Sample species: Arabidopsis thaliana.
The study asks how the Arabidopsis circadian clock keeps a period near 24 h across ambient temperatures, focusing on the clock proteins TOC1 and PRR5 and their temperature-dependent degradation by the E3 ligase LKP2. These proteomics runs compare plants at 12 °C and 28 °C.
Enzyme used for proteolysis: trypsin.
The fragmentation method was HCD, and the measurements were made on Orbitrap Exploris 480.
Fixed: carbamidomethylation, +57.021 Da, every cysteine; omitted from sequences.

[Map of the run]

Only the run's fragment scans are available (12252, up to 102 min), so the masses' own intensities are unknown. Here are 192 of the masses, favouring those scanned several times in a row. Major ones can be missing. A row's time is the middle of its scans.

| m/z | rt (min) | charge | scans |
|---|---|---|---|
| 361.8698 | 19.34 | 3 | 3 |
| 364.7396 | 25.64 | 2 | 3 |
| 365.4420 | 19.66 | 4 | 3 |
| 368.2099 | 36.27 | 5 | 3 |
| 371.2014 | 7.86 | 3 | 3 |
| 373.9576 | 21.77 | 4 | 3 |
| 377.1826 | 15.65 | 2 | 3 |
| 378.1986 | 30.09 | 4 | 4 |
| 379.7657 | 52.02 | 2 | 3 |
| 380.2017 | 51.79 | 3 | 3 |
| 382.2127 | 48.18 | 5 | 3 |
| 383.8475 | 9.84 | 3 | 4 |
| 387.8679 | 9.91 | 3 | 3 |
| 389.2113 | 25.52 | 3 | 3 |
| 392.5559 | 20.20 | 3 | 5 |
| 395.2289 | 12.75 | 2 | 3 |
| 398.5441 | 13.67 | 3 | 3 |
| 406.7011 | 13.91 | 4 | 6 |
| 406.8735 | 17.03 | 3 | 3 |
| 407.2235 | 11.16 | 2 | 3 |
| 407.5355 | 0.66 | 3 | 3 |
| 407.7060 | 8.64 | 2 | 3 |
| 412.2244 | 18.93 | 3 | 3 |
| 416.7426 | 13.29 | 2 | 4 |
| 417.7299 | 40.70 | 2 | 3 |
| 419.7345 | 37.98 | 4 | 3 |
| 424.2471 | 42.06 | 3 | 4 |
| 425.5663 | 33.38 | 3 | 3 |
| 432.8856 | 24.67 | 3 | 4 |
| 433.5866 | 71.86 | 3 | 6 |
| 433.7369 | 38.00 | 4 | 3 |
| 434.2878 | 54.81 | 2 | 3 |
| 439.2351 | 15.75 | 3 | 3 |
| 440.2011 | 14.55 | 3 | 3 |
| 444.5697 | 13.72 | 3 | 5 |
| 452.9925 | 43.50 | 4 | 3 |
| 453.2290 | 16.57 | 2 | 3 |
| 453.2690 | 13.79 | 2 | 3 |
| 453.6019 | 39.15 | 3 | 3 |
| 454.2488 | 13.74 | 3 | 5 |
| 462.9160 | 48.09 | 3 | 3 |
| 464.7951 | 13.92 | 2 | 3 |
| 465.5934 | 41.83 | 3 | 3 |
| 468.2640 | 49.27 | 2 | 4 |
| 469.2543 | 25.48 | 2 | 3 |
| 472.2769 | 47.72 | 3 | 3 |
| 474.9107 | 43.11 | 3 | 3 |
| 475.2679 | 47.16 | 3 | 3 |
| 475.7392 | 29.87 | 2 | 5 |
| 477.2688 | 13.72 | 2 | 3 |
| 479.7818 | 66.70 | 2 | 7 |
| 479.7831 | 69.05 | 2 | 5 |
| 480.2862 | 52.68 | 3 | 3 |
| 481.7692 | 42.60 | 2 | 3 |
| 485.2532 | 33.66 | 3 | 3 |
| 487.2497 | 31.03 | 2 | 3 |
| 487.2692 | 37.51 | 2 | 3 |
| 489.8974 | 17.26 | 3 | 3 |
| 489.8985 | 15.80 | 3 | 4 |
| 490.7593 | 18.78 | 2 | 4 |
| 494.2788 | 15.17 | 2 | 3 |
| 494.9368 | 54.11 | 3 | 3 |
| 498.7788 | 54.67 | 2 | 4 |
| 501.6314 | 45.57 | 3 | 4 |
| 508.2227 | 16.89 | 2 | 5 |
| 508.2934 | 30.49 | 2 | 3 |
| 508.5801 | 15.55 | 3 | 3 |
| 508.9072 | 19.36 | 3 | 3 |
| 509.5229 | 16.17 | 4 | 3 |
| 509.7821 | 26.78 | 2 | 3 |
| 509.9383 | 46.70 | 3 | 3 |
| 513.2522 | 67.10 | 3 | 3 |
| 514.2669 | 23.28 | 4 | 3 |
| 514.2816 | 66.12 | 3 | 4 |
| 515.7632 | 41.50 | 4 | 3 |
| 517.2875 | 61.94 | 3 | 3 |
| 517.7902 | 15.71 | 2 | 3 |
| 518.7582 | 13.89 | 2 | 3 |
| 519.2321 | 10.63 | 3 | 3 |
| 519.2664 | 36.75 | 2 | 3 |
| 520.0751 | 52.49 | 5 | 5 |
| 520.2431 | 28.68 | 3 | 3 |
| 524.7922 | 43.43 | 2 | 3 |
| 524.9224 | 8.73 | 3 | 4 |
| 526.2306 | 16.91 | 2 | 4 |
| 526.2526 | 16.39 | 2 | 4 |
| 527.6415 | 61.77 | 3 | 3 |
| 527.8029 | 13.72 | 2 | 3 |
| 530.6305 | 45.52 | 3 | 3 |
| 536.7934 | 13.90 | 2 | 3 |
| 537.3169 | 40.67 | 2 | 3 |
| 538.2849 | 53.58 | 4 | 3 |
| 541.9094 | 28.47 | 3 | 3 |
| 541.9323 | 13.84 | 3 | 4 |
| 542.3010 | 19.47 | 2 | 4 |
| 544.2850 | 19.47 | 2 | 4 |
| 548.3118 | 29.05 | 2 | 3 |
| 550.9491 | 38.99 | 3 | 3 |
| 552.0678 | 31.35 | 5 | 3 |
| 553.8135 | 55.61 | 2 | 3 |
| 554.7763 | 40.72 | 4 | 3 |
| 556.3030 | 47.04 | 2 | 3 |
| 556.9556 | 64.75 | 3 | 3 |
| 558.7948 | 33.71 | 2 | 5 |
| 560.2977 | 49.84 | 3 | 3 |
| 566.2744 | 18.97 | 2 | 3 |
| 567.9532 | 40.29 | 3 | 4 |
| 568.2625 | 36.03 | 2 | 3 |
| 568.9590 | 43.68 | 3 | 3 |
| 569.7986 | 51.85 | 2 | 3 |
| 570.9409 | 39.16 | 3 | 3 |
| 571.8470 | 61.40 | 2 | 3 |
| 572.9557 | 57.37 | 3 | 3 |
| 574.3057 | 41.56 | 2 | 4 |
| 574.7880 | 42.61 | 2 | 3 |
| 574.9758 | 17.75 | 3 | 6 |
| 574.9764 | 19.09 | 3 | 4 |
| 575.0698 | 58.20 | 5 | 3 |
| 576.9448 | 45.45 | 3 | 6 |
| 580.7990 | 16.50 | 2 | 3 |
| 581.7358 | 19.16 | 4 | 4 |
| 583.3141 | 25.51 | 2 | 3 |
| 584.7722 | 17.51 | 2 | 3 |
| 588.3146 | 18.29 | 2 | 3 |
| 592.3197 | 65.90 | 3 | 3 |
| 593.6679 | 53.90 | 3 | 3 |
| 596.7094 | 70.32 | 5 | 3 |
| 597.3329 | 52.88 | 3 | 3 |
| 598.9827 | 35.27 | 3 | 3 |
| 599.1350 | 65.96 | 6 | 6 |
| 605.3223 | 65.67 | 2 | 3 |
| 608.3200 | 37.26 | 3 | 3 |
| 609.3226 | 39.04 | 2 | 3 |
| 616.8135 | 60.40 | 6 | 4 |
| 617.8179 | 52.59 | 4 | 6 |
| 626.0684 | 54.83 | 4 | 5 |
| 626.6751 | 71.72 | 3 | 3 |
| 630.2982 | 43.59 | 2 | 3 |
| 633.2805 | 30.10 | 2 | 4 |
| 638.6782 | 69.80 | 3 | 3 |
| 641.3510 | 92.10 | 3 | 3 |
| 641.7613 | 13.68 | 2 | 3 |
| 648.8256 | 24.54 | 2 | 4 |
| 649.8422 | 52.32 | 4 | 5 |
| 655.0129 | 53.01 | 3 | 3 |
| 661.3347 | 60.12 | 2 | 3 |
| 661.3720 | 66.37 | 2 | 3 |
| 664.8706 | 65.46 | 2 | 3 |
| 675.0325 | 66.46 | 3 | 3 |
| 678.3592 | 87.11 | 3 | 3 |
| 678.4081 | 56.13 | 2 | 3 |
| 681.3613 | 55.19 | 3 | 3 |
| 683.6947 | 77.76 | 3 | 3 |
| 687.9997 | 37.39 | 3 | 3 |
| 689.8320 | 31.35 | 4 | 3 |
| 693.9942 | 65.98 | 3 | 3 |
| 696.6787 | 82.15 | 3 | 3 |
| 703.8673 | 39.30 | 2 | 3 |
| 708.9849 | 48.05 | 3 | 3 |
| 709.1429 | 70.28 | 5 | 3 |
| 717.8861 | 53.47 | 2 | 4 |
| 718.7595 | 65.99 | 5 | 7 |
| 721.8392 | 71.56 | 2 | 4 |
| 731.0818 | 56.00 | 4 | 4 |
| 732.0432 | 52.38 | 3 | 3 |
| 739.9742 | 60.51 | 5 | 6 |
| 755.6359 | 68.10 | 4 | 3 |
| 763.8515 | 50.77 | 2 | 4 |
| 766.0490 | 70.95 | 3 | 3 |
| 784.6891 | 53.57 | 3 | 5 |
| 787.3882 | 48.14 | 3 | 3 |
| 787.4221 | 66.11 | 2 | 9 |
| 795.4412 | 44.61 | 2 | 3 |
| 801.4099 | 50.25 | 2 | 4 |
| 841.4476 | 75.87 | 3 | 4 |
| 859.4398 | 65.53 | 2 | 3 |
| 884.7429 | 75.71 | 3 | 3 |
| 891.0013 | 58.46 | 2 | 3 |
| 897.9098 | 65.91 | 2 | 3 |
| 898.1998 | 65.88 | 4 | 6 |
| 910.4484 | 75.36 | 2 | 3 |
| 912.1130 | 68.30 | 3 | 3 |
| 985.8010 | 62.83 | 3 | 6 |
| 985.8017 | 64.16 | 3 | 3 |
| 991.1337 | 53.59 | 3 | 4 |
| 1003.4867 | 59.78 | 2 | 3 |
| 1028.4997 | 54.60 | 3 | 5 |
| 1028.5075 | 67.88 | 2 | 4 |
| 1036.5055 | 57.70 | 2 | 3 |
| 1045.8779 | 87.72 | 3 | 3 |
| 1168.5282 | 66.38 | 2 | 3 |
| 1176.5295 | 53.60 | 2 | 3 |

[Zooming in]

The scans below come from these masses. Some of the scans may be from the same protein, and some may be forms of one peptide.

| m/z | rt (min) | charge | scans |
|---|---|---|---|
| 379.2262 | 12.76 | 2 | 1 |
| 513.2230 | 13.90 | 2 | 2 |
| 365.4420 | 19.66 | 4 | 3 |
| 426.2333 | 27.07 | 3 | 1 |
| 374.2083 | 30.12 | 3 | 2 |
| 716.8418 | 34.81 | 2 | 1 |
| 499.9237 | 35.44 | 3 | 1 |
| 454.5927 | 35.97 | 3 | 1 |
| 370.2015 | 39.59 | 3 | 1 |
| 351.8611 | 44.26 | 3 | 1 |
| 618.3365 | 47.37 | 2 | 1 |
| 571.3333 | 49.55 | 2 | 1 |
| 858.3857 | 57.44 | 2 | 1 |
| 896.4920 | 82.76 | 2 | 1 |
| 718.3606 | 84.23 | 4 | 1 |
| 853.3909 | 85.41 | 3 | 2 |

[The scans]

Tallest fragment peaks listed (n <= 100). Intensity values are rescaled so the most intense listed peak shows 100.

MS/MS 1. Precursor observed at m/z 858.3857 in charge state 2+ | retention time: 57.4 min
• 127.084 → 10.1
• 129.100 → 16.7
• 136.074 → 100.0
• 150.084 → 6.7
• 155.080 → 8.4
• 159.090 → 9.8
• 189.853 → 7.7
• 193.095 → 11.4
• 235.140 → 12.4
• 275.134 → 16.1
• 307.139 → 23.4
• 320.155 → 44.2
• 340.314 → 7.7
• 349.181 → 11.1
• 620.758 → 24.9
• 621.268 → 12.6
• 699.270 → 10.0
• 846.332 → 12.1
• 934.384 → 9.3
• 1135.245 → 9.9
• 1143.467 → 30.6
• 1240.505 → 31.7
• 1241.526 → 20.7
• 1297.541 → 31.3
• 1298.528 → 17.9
ID: VGYVGPPAEFNYDCK
Assignment confidence: 99%
Fragment matches:
internal GP-CO	127.084
a_2	129.100
imm. Y	136.074
internal GP	155.080
y_2	307.139
b_3	320.155
y_10(2+)	620.758
y_5	699.270
y_6	846.332
y_9	1143.467
y_10	1240.505
y_11	1297.541

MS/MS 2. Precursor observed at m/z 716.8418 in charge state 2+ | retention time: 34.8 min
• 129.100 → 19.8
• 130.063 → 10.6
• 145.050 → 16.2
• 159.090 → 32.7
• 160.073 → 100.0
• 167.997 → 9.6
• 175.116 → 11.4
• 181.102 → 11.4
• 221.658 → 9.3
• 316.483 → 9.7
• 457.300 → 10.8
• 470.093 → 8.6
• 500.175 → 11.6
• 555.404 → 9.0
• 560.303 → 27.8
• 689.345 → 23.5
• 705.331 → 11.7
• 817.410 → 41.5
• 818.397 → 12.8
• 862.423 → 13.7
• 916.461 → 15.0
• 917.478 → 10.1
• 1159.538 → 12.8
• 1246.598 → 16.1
ID: unidentified

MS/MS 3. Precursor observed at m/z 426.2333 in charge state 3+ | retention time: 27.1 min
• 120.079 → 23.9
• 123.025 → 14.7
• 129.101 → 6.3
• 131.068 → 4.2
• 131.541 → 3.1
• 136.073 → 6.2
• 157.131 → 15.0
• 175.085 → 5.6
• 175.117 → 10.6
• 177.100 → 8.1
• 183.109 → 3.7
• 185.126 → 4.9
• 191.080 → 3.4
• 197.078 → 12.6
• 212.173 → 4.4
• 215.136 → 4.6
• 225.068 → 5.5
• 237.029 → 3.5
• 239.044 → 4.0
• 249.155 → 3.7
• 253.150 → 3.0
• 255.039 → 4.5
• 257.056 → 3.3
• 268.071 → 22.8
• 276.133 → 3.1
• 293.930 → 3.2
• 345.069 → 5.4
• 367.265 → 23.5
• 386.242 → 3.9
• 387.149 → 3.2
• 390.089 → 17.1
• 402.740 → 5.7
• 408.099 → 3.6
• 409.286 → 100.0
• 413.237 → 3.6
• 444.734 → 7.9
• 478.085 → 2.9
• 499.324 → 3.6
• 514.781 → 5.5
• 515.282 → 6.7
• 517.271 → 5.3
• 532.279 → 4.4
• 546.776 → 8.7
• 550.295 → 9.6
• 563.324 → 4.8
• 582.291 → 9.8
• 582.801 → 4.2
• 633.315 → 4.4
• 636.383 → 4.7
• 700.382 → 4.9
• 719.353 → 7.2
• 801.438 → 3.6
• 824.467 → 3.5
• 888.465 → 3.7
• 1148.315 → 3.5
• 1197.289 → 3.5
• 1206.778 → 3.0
ID: IAGFSTHLM[+15.9949]KR
Assignment confidence: 99%
Fragment matches:
imm. F	120.079
a_2	157.131
y_1	175.117
b_2	185.126
y_7(2+)	444.734
y_4-CH4SO	499.324
y_9-CH4SO(2+)	514.781
y_9-CH4SO(2+) isotope	515.282
y_9(2+)	546.776
y_10-CH4SO(2+)	550.295
y_4	563.324
y_10(2+)	582.291
y_5-CH4SO	636.383
y_5	700.382
y_6	801.438
y_7-CH4SO	824.467
y_7	888.465

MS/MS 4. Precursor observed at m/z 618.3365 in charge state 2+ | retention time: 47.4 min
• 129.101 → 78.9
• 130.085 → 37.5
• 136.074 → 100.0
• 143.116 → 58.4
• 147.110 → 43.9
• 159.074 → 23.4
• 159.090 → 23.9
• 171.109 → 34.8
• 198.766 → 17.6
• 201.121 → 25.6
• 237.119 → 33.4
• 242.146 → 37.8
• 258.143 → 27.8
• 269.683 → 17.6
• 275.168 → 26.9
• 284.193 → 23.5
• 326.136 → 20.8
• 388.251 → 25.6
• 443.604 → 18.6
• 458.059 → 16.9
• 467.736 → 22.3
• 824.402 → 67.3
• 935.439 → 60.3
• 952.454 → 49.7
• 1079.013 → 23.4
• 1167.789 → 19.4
ID: GLIQSAYDIQK
Assignment confidence: 99%
Fragment matches:
y_1-H2O	129.101
y_1-NH3	130.085
imm. Y	136.074
a_2	143.116
y_1	147.110
internal SA	159.074
b_2	171.109
internal IQ	242.146
y_2-NH3	258.143
y_2	275.168
b_3	284.193
y_3	388.251
y_8-H2O(2+)	467.736
y_7	824.402
y_8-NH3	935.439
y_8	952.454

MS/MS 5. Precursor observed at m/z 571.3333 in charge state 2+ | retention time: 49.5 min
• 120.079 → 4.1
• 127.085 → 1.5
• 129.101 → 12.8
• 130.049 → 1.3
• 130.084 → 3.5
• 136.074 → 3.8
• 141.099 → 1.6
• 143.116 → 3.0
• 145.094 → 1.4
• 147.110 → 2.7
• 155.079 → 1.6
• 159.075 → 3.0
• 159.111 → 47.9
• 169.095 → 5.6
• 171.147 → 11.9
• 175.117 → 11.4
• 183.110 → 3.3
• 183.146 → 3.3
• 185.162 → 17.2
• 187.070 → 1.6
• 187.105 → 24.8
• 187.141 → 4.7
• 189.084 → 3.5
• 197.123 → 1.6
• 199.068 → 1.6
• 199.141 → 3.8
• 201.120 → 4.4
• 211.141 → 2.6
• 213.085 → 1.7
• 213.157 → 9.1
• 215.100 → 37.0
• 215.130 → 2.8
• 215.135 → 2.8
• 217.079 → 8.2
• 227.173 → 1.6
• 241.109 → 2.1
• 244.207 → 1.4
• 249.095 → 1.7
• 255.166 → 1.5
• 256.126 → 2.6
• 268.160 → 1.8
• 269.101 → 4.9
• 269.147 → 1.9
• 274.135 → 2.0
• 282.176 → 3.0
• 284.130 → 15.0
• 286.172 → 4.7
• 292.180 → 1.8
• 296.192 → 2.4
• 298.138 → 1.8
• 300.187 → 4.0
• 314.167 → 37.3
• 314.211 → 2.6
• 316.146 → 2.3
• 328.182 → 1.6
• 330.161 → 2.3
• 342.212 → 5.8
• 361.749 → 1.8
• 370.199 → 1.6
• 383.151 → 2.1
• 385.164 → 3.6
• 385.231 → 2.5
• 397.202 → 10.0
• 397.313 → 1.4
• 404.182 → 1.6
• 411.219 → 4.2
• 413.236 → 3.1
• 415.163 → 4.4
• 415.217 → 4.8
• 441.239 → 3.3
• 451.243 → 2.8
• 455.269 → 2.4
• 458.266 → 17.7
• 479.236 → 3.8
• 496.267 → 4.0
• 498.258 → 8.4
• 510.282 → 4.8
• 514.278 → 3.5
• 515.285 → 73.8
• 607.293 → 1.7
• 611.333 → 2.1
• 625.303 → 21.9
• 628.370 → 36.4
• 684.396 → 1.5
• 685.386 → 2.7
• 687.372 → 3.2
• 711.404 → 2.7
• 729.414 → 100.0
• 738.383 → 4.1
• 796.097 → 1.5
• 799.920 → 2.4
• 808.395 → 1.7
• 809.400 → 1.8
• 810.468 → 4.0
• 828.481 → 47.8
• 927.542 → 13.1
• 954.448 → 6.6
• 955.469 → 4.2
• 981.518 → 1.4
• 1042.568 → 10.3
ID: VDVVTLGPSVR
Assignment confidence: 99%
Fragment matches:
internal GP-CO	127.085
internal GP	155.079
internal VV-CO	171.147
y_1	175.117
internal VT-H2O	183.110
a_2	187.105
internal TL-CO	187.141
internal VV	199.141
internal VT	201.120
b_2	215.100
internal TL	215.135
internal LGP	268.160
internal VVT-H2O	282.176
a_3	286.172
internal VVT	300.187
b_3	314.167
b_4	413.236
y_4-NH3	441.239
y_9-H2O(2+)	455.269
y_4	458.266
b_5-H2O	496.267
y_5-NH3	498.258
b_5	514.278
y_5	515.285
y_6	628.370
y_7-H2O	711.404
y_7	729.414
y_8-H2O	810.468
y_8	828.481
y_9	927.542
y_10	1042.568

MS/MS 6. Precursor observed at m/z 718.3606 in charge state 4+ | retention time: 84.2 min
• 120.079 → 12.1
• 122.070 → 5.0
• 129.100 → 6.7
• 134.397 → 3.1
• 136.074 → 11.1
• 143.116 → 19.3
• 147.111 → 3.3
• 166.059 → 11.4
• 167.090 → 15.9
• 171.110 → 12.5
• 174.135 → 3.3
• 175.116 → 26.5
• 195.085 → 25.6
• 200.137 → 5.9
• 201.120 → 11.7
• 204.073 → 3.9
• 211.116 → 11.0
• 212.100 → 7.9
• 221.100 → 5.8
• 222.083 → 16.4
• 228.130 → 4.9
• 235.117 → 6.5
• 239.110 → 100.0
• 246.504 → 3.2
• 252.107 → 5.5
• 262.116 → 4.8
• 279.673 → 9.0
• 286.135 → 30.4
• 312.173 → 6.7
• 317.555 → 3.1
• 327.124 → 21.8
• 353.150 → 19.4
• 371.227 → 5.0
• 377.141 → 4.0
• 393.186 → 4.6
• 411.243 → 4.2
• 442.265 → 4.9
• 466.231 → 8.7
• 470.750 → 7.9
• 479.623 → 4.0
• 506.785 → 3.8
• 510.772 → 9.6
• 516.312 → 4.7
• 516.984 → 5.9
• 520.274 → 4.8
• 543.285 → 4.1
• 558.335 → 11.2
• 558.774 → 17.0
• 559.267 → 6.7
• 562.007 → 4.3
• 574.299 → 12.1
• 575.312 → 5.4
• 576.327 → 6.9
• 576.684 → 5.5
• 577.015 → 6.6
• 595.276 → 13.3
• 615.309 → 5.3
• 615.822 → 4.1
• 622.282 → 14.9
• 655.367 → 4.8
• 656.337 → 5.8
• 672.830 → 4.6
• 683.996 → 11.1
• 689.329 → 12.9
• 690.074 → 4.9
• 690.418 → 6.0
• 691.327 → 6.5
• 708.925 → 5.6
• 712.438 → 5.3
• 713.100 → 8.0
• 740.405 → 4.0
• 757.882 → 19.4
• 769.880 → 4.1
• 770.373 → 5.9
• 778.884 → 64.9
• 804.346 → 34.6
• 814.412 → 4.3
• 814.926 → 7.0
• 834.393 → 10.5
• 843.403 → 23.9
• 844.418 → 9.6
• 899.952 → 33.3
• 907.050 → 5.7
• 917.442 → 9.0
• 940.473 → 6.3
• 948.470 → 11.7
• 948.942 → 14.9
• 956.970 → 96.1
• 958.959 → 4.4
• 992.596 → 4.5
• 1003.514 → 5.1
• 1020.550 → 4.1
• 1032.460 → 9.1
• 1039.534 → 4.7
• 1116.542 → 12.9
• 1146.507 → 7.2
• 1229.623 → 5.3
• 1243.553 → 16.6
ID: GLDIPHVAHVVNFDLPNDIDDYVHR
Assignment confidence: 99%
Fragment matches:
imm. F	120.079
imm. Y	136.074
a_2	143.116
b_2	171.110
y_1	175.116
b_3	286.135
y_2	312.173
internal PND	327.124
internal NFD	377.141
y_3	411.243
b_9(2+)	470.750
b_10(2+)	520.274
b_15(3+)	543.285
y_4	574.299
b_6-H2O	615.309
y_10(2+)	622.282
y_5	689.329
b_14(2+)	757.882
y_6	804.346
b_15(2+)	814.412
y_7	917.442
b_9	940.473
y_8	1032.460
y_9	1146.507
y_10	1243.553

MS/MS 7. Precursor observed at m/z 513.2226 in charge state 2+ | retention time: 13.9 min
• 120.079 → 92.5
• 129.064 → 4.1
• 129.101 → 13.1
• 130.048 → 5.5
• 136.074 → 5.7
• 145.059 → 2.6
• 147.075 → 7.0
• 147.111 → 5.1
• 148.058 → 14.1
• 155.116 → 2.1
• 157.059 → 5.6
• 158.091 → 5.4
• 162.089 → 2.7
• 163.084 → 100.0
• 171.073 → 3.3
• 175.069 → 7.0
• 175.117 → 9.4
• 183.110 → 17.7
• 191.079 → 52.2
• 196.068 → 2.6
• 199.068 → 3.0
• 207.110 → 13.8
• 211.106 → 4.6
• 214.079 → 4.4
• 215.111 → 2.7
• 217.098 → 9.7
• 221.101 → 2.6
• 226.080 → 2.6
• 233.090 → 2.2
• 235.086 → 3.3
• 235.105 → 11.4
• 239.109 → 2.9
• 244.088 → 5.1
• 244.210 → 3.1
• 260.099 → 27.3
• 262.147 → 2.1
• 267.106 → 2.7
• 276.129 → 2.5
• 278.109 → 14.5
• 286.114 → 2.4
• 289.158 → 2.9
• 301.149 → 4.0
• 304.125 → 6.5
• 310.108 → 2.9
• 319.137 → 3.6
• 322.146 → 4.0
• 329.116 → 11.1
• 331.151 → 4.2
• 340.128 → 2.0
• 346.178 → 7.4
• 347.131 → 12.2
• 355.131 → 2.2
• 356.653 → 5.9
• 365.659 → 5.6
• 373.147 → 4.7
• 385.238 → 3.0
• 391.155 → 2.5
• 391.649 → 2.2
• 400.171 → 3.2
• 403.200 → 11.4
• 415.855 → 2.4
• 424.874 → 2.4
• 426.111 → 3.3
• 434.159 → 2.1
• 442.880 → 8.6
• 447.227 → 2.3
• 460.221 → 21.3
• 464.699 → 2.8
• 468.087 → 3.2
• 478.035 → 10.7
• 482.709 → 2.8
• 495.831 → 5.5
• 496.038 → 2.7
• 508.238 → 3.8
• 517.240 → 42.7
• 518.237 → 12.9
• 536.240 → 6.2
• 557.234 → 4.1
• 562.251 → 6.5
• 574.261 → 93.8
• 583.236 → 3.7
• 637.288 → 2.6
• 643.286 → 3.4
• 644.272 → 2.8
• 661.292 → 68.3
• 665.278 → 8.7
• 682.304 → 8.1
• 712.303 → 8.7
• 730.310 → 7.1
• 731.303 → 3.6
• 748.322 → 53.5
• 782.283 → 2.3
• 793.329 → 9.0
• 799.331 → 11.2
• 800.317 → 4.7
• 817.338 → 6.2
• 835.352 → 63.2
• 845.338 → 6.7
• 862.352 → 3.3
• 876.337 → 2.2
ID: SGGYSGGGGGGGR
Assignment confidence: 45%
Alternative assignments: SGGYGSGGGGGGR, probability 30%
The peaks leave doubt about the order of one residue pair.
Fragment matches (best match):
imm. Y	136.074
b_2	145.059
y_1-NH3	158.091
y_1	175.117
y_2-NH3	215.111
internal GGY	278.109
y_3	289.158
y_9-H2O(2+)	322.146
y_9(2+)	331.151
y_4	346.178
b_4-H2O	347.131
y_5	403.200
b_5-H2O	434.159
y_6	460.221
y_7	517.240
y_8-NH3	557.234
y_8	574.261
y_9-H2O	643.286
y_9-NH3	644.272
y_9	661.292

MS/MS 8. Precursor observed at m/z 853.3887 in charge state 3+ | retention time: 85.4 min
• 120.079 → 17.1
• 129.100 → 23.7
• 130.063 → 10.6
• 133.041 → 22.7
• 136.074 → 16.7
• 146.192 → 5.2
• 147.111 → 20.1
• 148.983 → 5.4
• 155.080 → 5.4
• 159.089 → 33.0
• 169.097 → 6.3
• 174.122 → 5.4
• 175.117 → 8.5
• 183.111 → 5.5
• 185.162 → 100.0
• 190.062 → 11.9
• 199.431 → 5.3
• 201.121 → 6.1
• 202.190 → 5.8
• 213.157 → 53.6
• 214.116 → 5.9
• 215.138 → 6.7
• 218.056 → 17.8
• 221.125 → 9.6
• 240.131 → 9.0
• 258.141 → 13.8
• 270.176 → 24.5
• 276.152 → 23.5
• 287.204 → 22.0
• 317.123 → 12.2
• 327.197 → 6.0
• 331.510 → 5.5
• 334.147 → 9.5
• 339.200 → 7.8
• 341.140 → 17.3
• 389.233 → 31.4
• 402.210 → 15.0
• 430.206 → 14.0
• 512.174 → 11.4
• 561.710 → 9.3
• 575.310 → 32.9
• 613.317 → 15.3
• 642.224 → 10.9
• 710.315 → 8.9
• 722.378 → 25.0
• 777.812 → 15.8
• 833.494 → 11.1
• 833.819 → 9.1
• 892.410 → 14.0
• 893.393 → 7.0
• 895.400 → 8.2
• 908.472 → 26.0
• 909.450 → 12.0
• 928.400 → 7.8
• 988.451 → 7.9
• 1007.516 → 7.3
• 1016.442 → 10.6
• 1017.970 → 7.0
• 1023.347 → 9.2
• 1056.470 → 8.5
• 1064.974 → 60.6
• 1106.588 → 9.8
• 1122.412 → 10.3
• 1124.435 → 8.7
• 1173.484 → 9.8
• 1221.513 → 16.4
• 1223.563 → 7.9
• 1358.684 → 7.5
ID: IVGCPGGEGEDEHDVVWFWLEK
Assignment confidence: 99%
Fragment matches:
imm. F	120.079
y_1-H2O	129.100
imm. C(cam)	133.041
y_1	147.111
internal PG	155.080
imm. W	159.089
a_2	185.162
internal GC-CO	190.062
b_2	213.157
internal GC	218.056
y_2-H2O	258.141
b_3	270.176
y_2	276.152
internal VGC	317.123
internal PGGE	341.140
y_3	389.233
a_4	402.210
b_4	430.206
y_4	575.310
y_5	722.378
y_7	1007.516
y_17(2+)	1016.442
y_18(2+)	1064.974
y_8	1106.588
y_20(2+)	1173.484
y_10	1358.684

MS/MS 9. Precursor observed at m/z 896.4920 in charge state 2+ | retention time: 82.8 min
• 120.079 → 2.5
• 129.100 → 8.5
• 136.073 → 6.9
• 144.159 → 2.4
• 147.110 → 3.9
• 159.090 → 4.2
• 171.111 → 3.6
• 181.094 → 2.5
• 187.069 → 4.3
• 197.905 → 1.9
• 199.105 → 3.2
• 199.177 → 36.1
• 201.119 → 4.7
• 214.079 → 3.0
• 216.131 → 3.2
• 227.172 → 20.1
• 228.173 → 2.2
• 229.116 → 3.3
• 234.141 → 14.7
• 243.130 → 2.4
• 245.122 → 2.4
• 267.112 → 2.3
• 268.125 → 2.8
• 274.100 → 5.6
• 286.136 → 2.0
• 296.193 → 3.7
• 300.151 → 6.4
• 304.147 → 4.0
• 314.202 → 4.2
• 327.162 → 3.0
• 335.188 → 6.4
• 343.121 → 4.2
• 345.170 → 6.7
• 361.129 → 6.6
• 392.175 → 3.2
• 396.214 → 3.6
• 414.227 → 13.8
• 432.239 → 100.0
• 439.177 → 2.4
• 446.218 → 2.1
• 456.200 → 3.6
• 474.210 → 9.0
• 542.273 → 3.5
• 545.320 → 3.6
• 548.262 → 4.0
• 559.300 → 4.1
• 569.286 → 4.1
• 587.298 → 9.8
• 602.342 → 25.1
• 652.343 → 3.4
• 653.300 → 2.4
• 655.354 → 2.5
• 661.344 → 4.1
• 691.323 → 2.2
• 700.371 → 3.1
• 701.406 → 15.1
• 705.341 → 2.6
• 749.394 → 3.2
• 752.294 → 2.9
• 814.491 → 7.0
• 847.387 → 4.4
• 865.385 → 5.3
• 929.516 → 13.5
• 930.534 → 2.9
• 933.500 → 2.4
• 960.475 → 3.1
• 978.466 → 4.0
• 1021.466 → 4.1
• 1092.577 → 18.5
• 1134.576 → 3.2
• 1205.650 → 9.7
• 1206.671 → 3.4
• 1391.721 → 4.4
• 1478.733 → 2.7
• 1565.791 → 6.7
ID: LLSSGELYDIVGIPTSK
Assignment confidence: 99%
Fragment matches:
y_1-H2O	129.100
imm. Y	136.073
y_1	147.110
internal GI	171.111
internal PT-H2O	181.094
internal GE	187.069
internal PT	199.105
a_2	199.177
internal LS	201.119
y_2-H2O	216.131
b_2	227.172
internal DI	229.116
y_2	234.141
internal EL	243.130
internal PTS-H2O	268.125
internal SGE	274.100
internal PTS	286.136
b_3-H2O	296.193
internal GEL	300.151
b_3	314.202
y_3	335.188
internal LSSG	345.170
internal SSGE	361.129
internal LYD	392.175
y_4-H2O	414.227
y_4	432.239
y_5	545.320
a_6	559.300
b_6-H2O	569.286
b_6	587.298
y_6	602.342
b_7	700.371
y_7	701.406
y_8	814.491
y_9	929.516
b_9	978.466
y_10	1092.577
y_11	1205.650
y_13	1391.721
y_15	1565.791

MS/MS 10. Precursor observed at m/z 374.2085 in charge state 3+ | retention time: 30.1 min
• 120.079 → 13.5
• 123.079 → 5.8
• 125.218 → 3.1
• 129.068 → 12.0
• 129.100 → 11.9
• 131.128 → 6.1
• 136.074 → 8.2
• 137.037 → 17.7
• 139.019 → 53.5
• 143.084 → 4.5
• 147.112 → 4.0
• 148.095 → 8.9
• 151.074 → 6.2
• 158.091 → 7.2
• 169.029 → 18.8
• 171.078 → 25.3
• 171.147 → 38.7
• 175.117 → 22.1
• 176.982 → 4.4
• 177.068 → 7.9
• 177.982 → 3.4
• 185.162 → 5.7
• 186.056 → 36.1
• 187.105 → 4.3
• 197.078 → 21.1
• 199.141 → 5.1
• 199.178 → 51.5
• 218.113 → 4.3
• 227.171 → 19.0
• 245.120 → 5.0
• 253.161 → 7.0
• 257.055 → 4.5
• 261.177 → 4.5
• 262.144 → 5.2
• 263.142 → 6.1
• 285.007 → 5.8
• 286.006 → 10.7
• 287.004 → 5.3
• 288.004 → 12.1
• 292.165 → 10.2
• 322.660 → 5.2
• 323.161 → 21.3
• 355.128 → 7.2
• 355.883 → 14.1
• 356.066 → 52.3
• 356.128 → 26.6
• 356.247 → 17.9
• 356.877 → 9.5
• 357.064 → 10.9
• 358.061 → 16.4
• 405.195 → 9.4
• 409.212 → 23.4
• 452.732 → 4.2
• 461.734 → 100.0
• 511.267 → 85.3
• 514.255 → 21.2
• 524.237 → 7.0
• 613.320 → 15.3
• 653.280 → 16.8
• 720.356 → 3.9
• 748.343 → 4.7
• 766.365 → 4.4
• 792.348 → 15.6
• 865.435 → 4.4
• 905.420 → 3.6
ID: VVIREDFSR
Assignment confidence: 99%
Fragment matches:
imm. F	120.079
y_1-NH3	158.091
a_2	171.147
y_1	175.117
b_2	199.141
y_2-NH3	245.120
y_2	262.144
y_6(2+)	405.195
y_3	409.212
y_7-H2O(2+)	452.732
y_7(2+)	461.734
y_8(2+)	511.267
internal IRED	514.255
y_4	524.237
y_5	653.280
y_6-NH3	792.348
y_7-NH3	905.420

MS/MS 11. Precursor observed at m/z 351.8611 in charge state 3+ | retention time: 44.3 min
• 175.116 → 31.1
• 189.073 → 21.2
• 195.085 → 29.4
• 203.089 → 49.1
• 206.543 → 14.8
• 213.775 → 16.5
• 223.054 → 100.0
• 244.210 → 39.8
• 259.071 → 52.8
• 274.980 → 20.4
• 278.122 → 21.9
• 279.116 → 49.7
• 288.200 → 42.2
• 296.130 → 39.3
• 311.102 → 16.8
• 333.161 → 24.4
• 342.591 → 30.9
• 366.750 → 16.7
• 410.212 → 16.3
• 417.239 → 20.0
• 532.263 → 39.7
ID: GHTLLDEIR
Assignment confidence: 99%
Fragment matches:
y_1	175.116
b_2	195.085
b_3-H2O	278.122
y_2	288.200
b_3	296.130
y_3	417.239
y_4	532.263

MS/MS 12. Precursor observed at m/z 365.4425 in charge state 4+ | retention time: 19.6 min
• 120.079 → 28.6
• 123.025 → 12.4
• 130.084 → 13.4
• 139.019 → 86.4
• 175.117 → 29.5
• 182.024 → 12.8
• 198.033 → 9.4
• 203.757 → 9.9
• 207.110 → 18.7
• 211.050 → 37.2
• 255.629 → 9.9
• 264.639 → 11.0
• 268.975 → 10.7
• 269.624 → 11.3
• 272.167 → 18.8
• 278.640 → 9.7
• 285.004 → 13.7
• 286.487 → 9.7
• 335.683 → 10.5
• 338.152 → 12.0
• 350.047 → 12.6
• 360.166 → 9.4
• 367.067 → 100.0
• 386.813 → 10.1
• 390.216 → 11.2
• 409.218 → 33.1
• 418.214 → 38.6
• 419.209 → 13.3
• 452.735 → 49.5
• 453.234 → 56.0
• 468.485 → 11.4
ID: RFNHSFGNARPR
Assignment confidence: 90%
Fragment matches:
imm. F	120.079
y_1	175.117
b_4-NH3(2+)	269.624
y_2	272.167
y_6(2+)	335.683
a_3	390.216
y_7(2+)	409.218
b_3	418.214
y_8(2+)	452.735
y_8(2+) isotope	453.234

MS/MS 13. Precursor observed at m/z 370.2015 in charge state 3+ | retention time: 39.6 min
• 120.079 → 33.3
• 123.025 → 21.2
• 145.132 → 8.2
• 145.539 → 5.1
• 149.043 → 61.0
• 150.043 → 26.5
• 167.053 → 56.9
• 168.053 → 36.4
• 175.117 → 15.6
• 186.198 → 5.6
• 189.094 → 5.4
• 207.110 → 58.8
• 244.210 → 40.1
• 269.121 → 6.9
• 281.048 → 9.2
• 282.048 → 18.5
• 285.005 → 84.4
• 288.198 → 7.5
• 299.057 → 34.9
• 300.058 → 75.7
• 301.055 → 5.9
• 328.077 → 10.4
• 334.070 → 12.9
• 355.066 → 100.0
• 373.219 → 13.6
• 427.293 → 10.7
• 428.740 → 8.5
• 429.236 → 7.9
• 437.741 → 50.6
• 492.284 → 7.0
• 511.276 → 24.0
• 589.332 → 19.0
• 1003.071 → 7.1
ID: SFERPFGIR
Assignment confidence: 99%
Fragment matches:
imm. F	120.079
y_1	175.117
a_2	207.110
y_2	288.198
y_6(2+)	373.219
y_7-H2O(2+)	428.740
y_7(2+)	437.741
y_4	492.284
y_8(2+)	511.276
y_5	589.332

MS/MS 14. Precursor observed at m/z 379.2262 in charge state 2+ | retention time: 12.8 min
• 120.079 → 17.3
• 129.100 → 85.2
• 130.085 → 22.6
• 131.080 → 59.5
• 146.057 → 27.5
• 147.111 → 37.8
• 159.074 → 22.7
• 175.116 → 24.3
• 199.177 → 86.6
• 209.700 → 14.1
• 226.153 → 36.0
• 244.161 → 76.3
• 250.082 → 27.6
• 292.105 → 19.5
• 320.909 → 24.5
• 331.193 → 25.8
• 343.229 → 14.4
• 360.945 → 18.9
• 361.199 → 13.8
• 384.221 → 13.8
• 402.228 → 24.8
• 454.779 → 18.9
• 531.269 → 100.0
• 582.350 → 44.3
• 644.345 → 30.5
ID: LIEASPK
Assignment confidence: 99%
Fragment matches:
y_1-H2O	129.100
y_1-NH3	130.085
internal AS-CO	131.080
y_1	147.111
internal AS	159.074
a_2	199.177
y_2-H2O	226.153
y_2	244.161
y_3	331.193
y_4-H2O	384.221
y_4	402.228
y_5	531.269
y_6	644.345

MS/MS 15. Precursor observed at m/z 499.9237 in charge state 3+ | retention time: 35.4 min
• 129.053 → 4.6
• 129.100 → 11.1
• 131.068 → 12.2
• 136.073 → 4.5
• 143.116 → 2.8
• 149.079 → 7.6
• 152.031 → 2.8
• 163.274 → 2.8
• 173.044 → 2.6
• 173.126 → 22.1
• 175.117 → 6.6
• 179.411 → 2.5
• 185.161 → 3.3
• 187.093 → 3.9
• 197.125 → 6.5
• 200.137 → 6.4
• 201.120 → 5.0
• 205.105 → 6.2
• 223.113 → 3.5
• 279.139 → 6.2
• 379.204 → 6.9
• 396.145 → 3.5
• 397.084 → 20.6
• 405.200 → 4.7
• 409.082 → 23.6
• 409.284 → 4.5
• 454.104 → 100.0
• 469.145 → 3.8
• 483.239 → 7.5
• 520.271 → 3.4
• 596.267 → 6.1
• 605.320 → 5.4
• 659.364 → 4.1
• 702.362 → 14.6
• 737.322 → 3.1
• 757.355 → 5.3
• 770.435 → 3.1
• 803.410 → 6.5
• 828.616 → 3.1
ID: SLEEHVTPSITER
Assignment confidence: 99%
Fragment matches:
a_2	173.126
y_1	175.117
b_2	201.120
y_3	405.200
y_9(2+)	520.271
b_5	596.267
y_5	605.320
y_6	702.362
y_7	803.410

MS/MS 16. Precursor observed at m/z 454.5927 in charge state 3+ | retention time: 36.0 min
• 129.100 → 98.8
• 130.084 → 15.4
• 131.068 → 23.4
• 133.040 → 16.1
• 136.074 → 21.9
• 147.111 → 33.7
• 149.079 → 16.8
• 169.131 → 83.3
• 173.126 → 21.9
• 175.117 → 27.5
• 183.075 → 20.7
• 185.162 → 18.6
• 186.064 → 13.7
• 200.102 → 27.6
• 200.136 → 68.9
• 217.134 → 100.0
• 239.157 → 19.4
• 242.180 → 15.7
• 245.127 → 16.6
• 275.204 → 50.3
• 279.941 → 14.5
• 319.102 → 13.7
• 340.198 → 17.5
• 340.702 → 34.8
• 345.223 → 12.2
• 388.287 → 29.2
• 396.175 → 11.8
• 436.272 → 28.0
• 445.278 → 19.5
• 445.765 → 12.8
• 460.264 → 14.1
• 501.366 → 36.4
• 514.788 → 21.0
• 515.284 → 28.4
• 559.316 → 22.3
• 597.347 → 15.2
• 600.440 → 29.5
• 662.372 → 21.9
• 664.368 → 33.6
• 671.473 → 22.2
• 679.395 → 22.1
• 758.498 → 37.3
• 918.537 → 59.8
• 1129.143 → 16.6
ID: IMAQCSAVLLKK
Assignment confidence: 99%
Fragment matches:
y_1-H2O	129.100
y_1-NH3	130.084
imm. C(cam)	133.040
y_1	147.111
a_2	217.134
b_2	245.127
y_2	275.204
internal CSA	319.102
y_3	388.287
y_4	501.366
y_9-H2O(2+)	514.788
y_9-NH3(2+)	515.284
y_10(2+)	559.316
y_5	600.440
y_6	671.473
y_7	758.498
y_8	918.537

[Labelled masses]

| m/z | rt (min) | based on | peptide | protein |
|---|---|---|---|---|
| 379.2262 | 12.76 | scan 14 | LIEASPK | NIFS1 |
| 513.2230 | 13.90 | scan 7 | SGGYSGGGGGGGR (only a guess) | - |
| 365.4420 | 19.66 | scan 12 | RFNHSFGNARPR | RPS31 |
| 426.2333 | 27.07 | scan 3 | IAGFSTHLM[+15.9949]KR | RPS17A (or a close relative) |
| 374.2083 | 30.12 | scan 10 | VVIREDFSR | GAD1 (or a close relative) |
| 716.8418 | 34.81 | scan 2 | not assigned | - |
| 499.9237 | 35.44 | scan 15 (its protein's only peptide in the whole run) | SLEEHVTPSITER | HULK3 (rests on one peptide) |
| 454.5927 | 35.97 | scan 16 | IMAQCSAVLLKK | EMB1467 |
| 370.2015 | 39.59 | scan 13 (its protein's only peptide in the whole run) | SFERPFGIR | Uncharacterized protein T25B15_20 (Q9FT57) (rests on one peptide) |
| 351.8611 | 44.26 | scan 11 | GHTLLDEIR | YBEY |
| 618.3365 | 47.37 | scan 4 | GLIQSAYDIQK | YBEY |
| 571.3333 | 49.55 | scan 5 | VDVVTLGPSVR | RPS14A |
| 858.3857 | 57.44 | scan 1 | VGYVGPPAEFNYDCK | EMB1467 |
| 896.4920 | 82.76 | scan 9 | LLSSGELYDIVGIPTSK | RPI3 |
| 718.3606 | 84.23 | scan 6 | GLDIPHVAHVVNFDLPNDIDDYVHR | RH11 (or a close relative) |
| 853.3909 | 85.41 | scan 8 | IVGCPGGEGEDEHDVVWFWLEK | COX5B-1 (or a close relative) |

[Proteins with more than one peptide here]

- Scans 1 and 16: 2 peptides of NADH dehydrogenase [ubiquinone] iron-sulfur protein 1, mitochondrial (EMB1467, Q9FGI6). These scans cover residues 469-483 and 734-745 of its 748 residues.
- Scans 4 and 11: 2 peptides of Endoribonuclease YBEY, chloroplastic (YBEY, Q8L5Z4). These scans cover residues 227-235 and 277-287 of its 584 residues.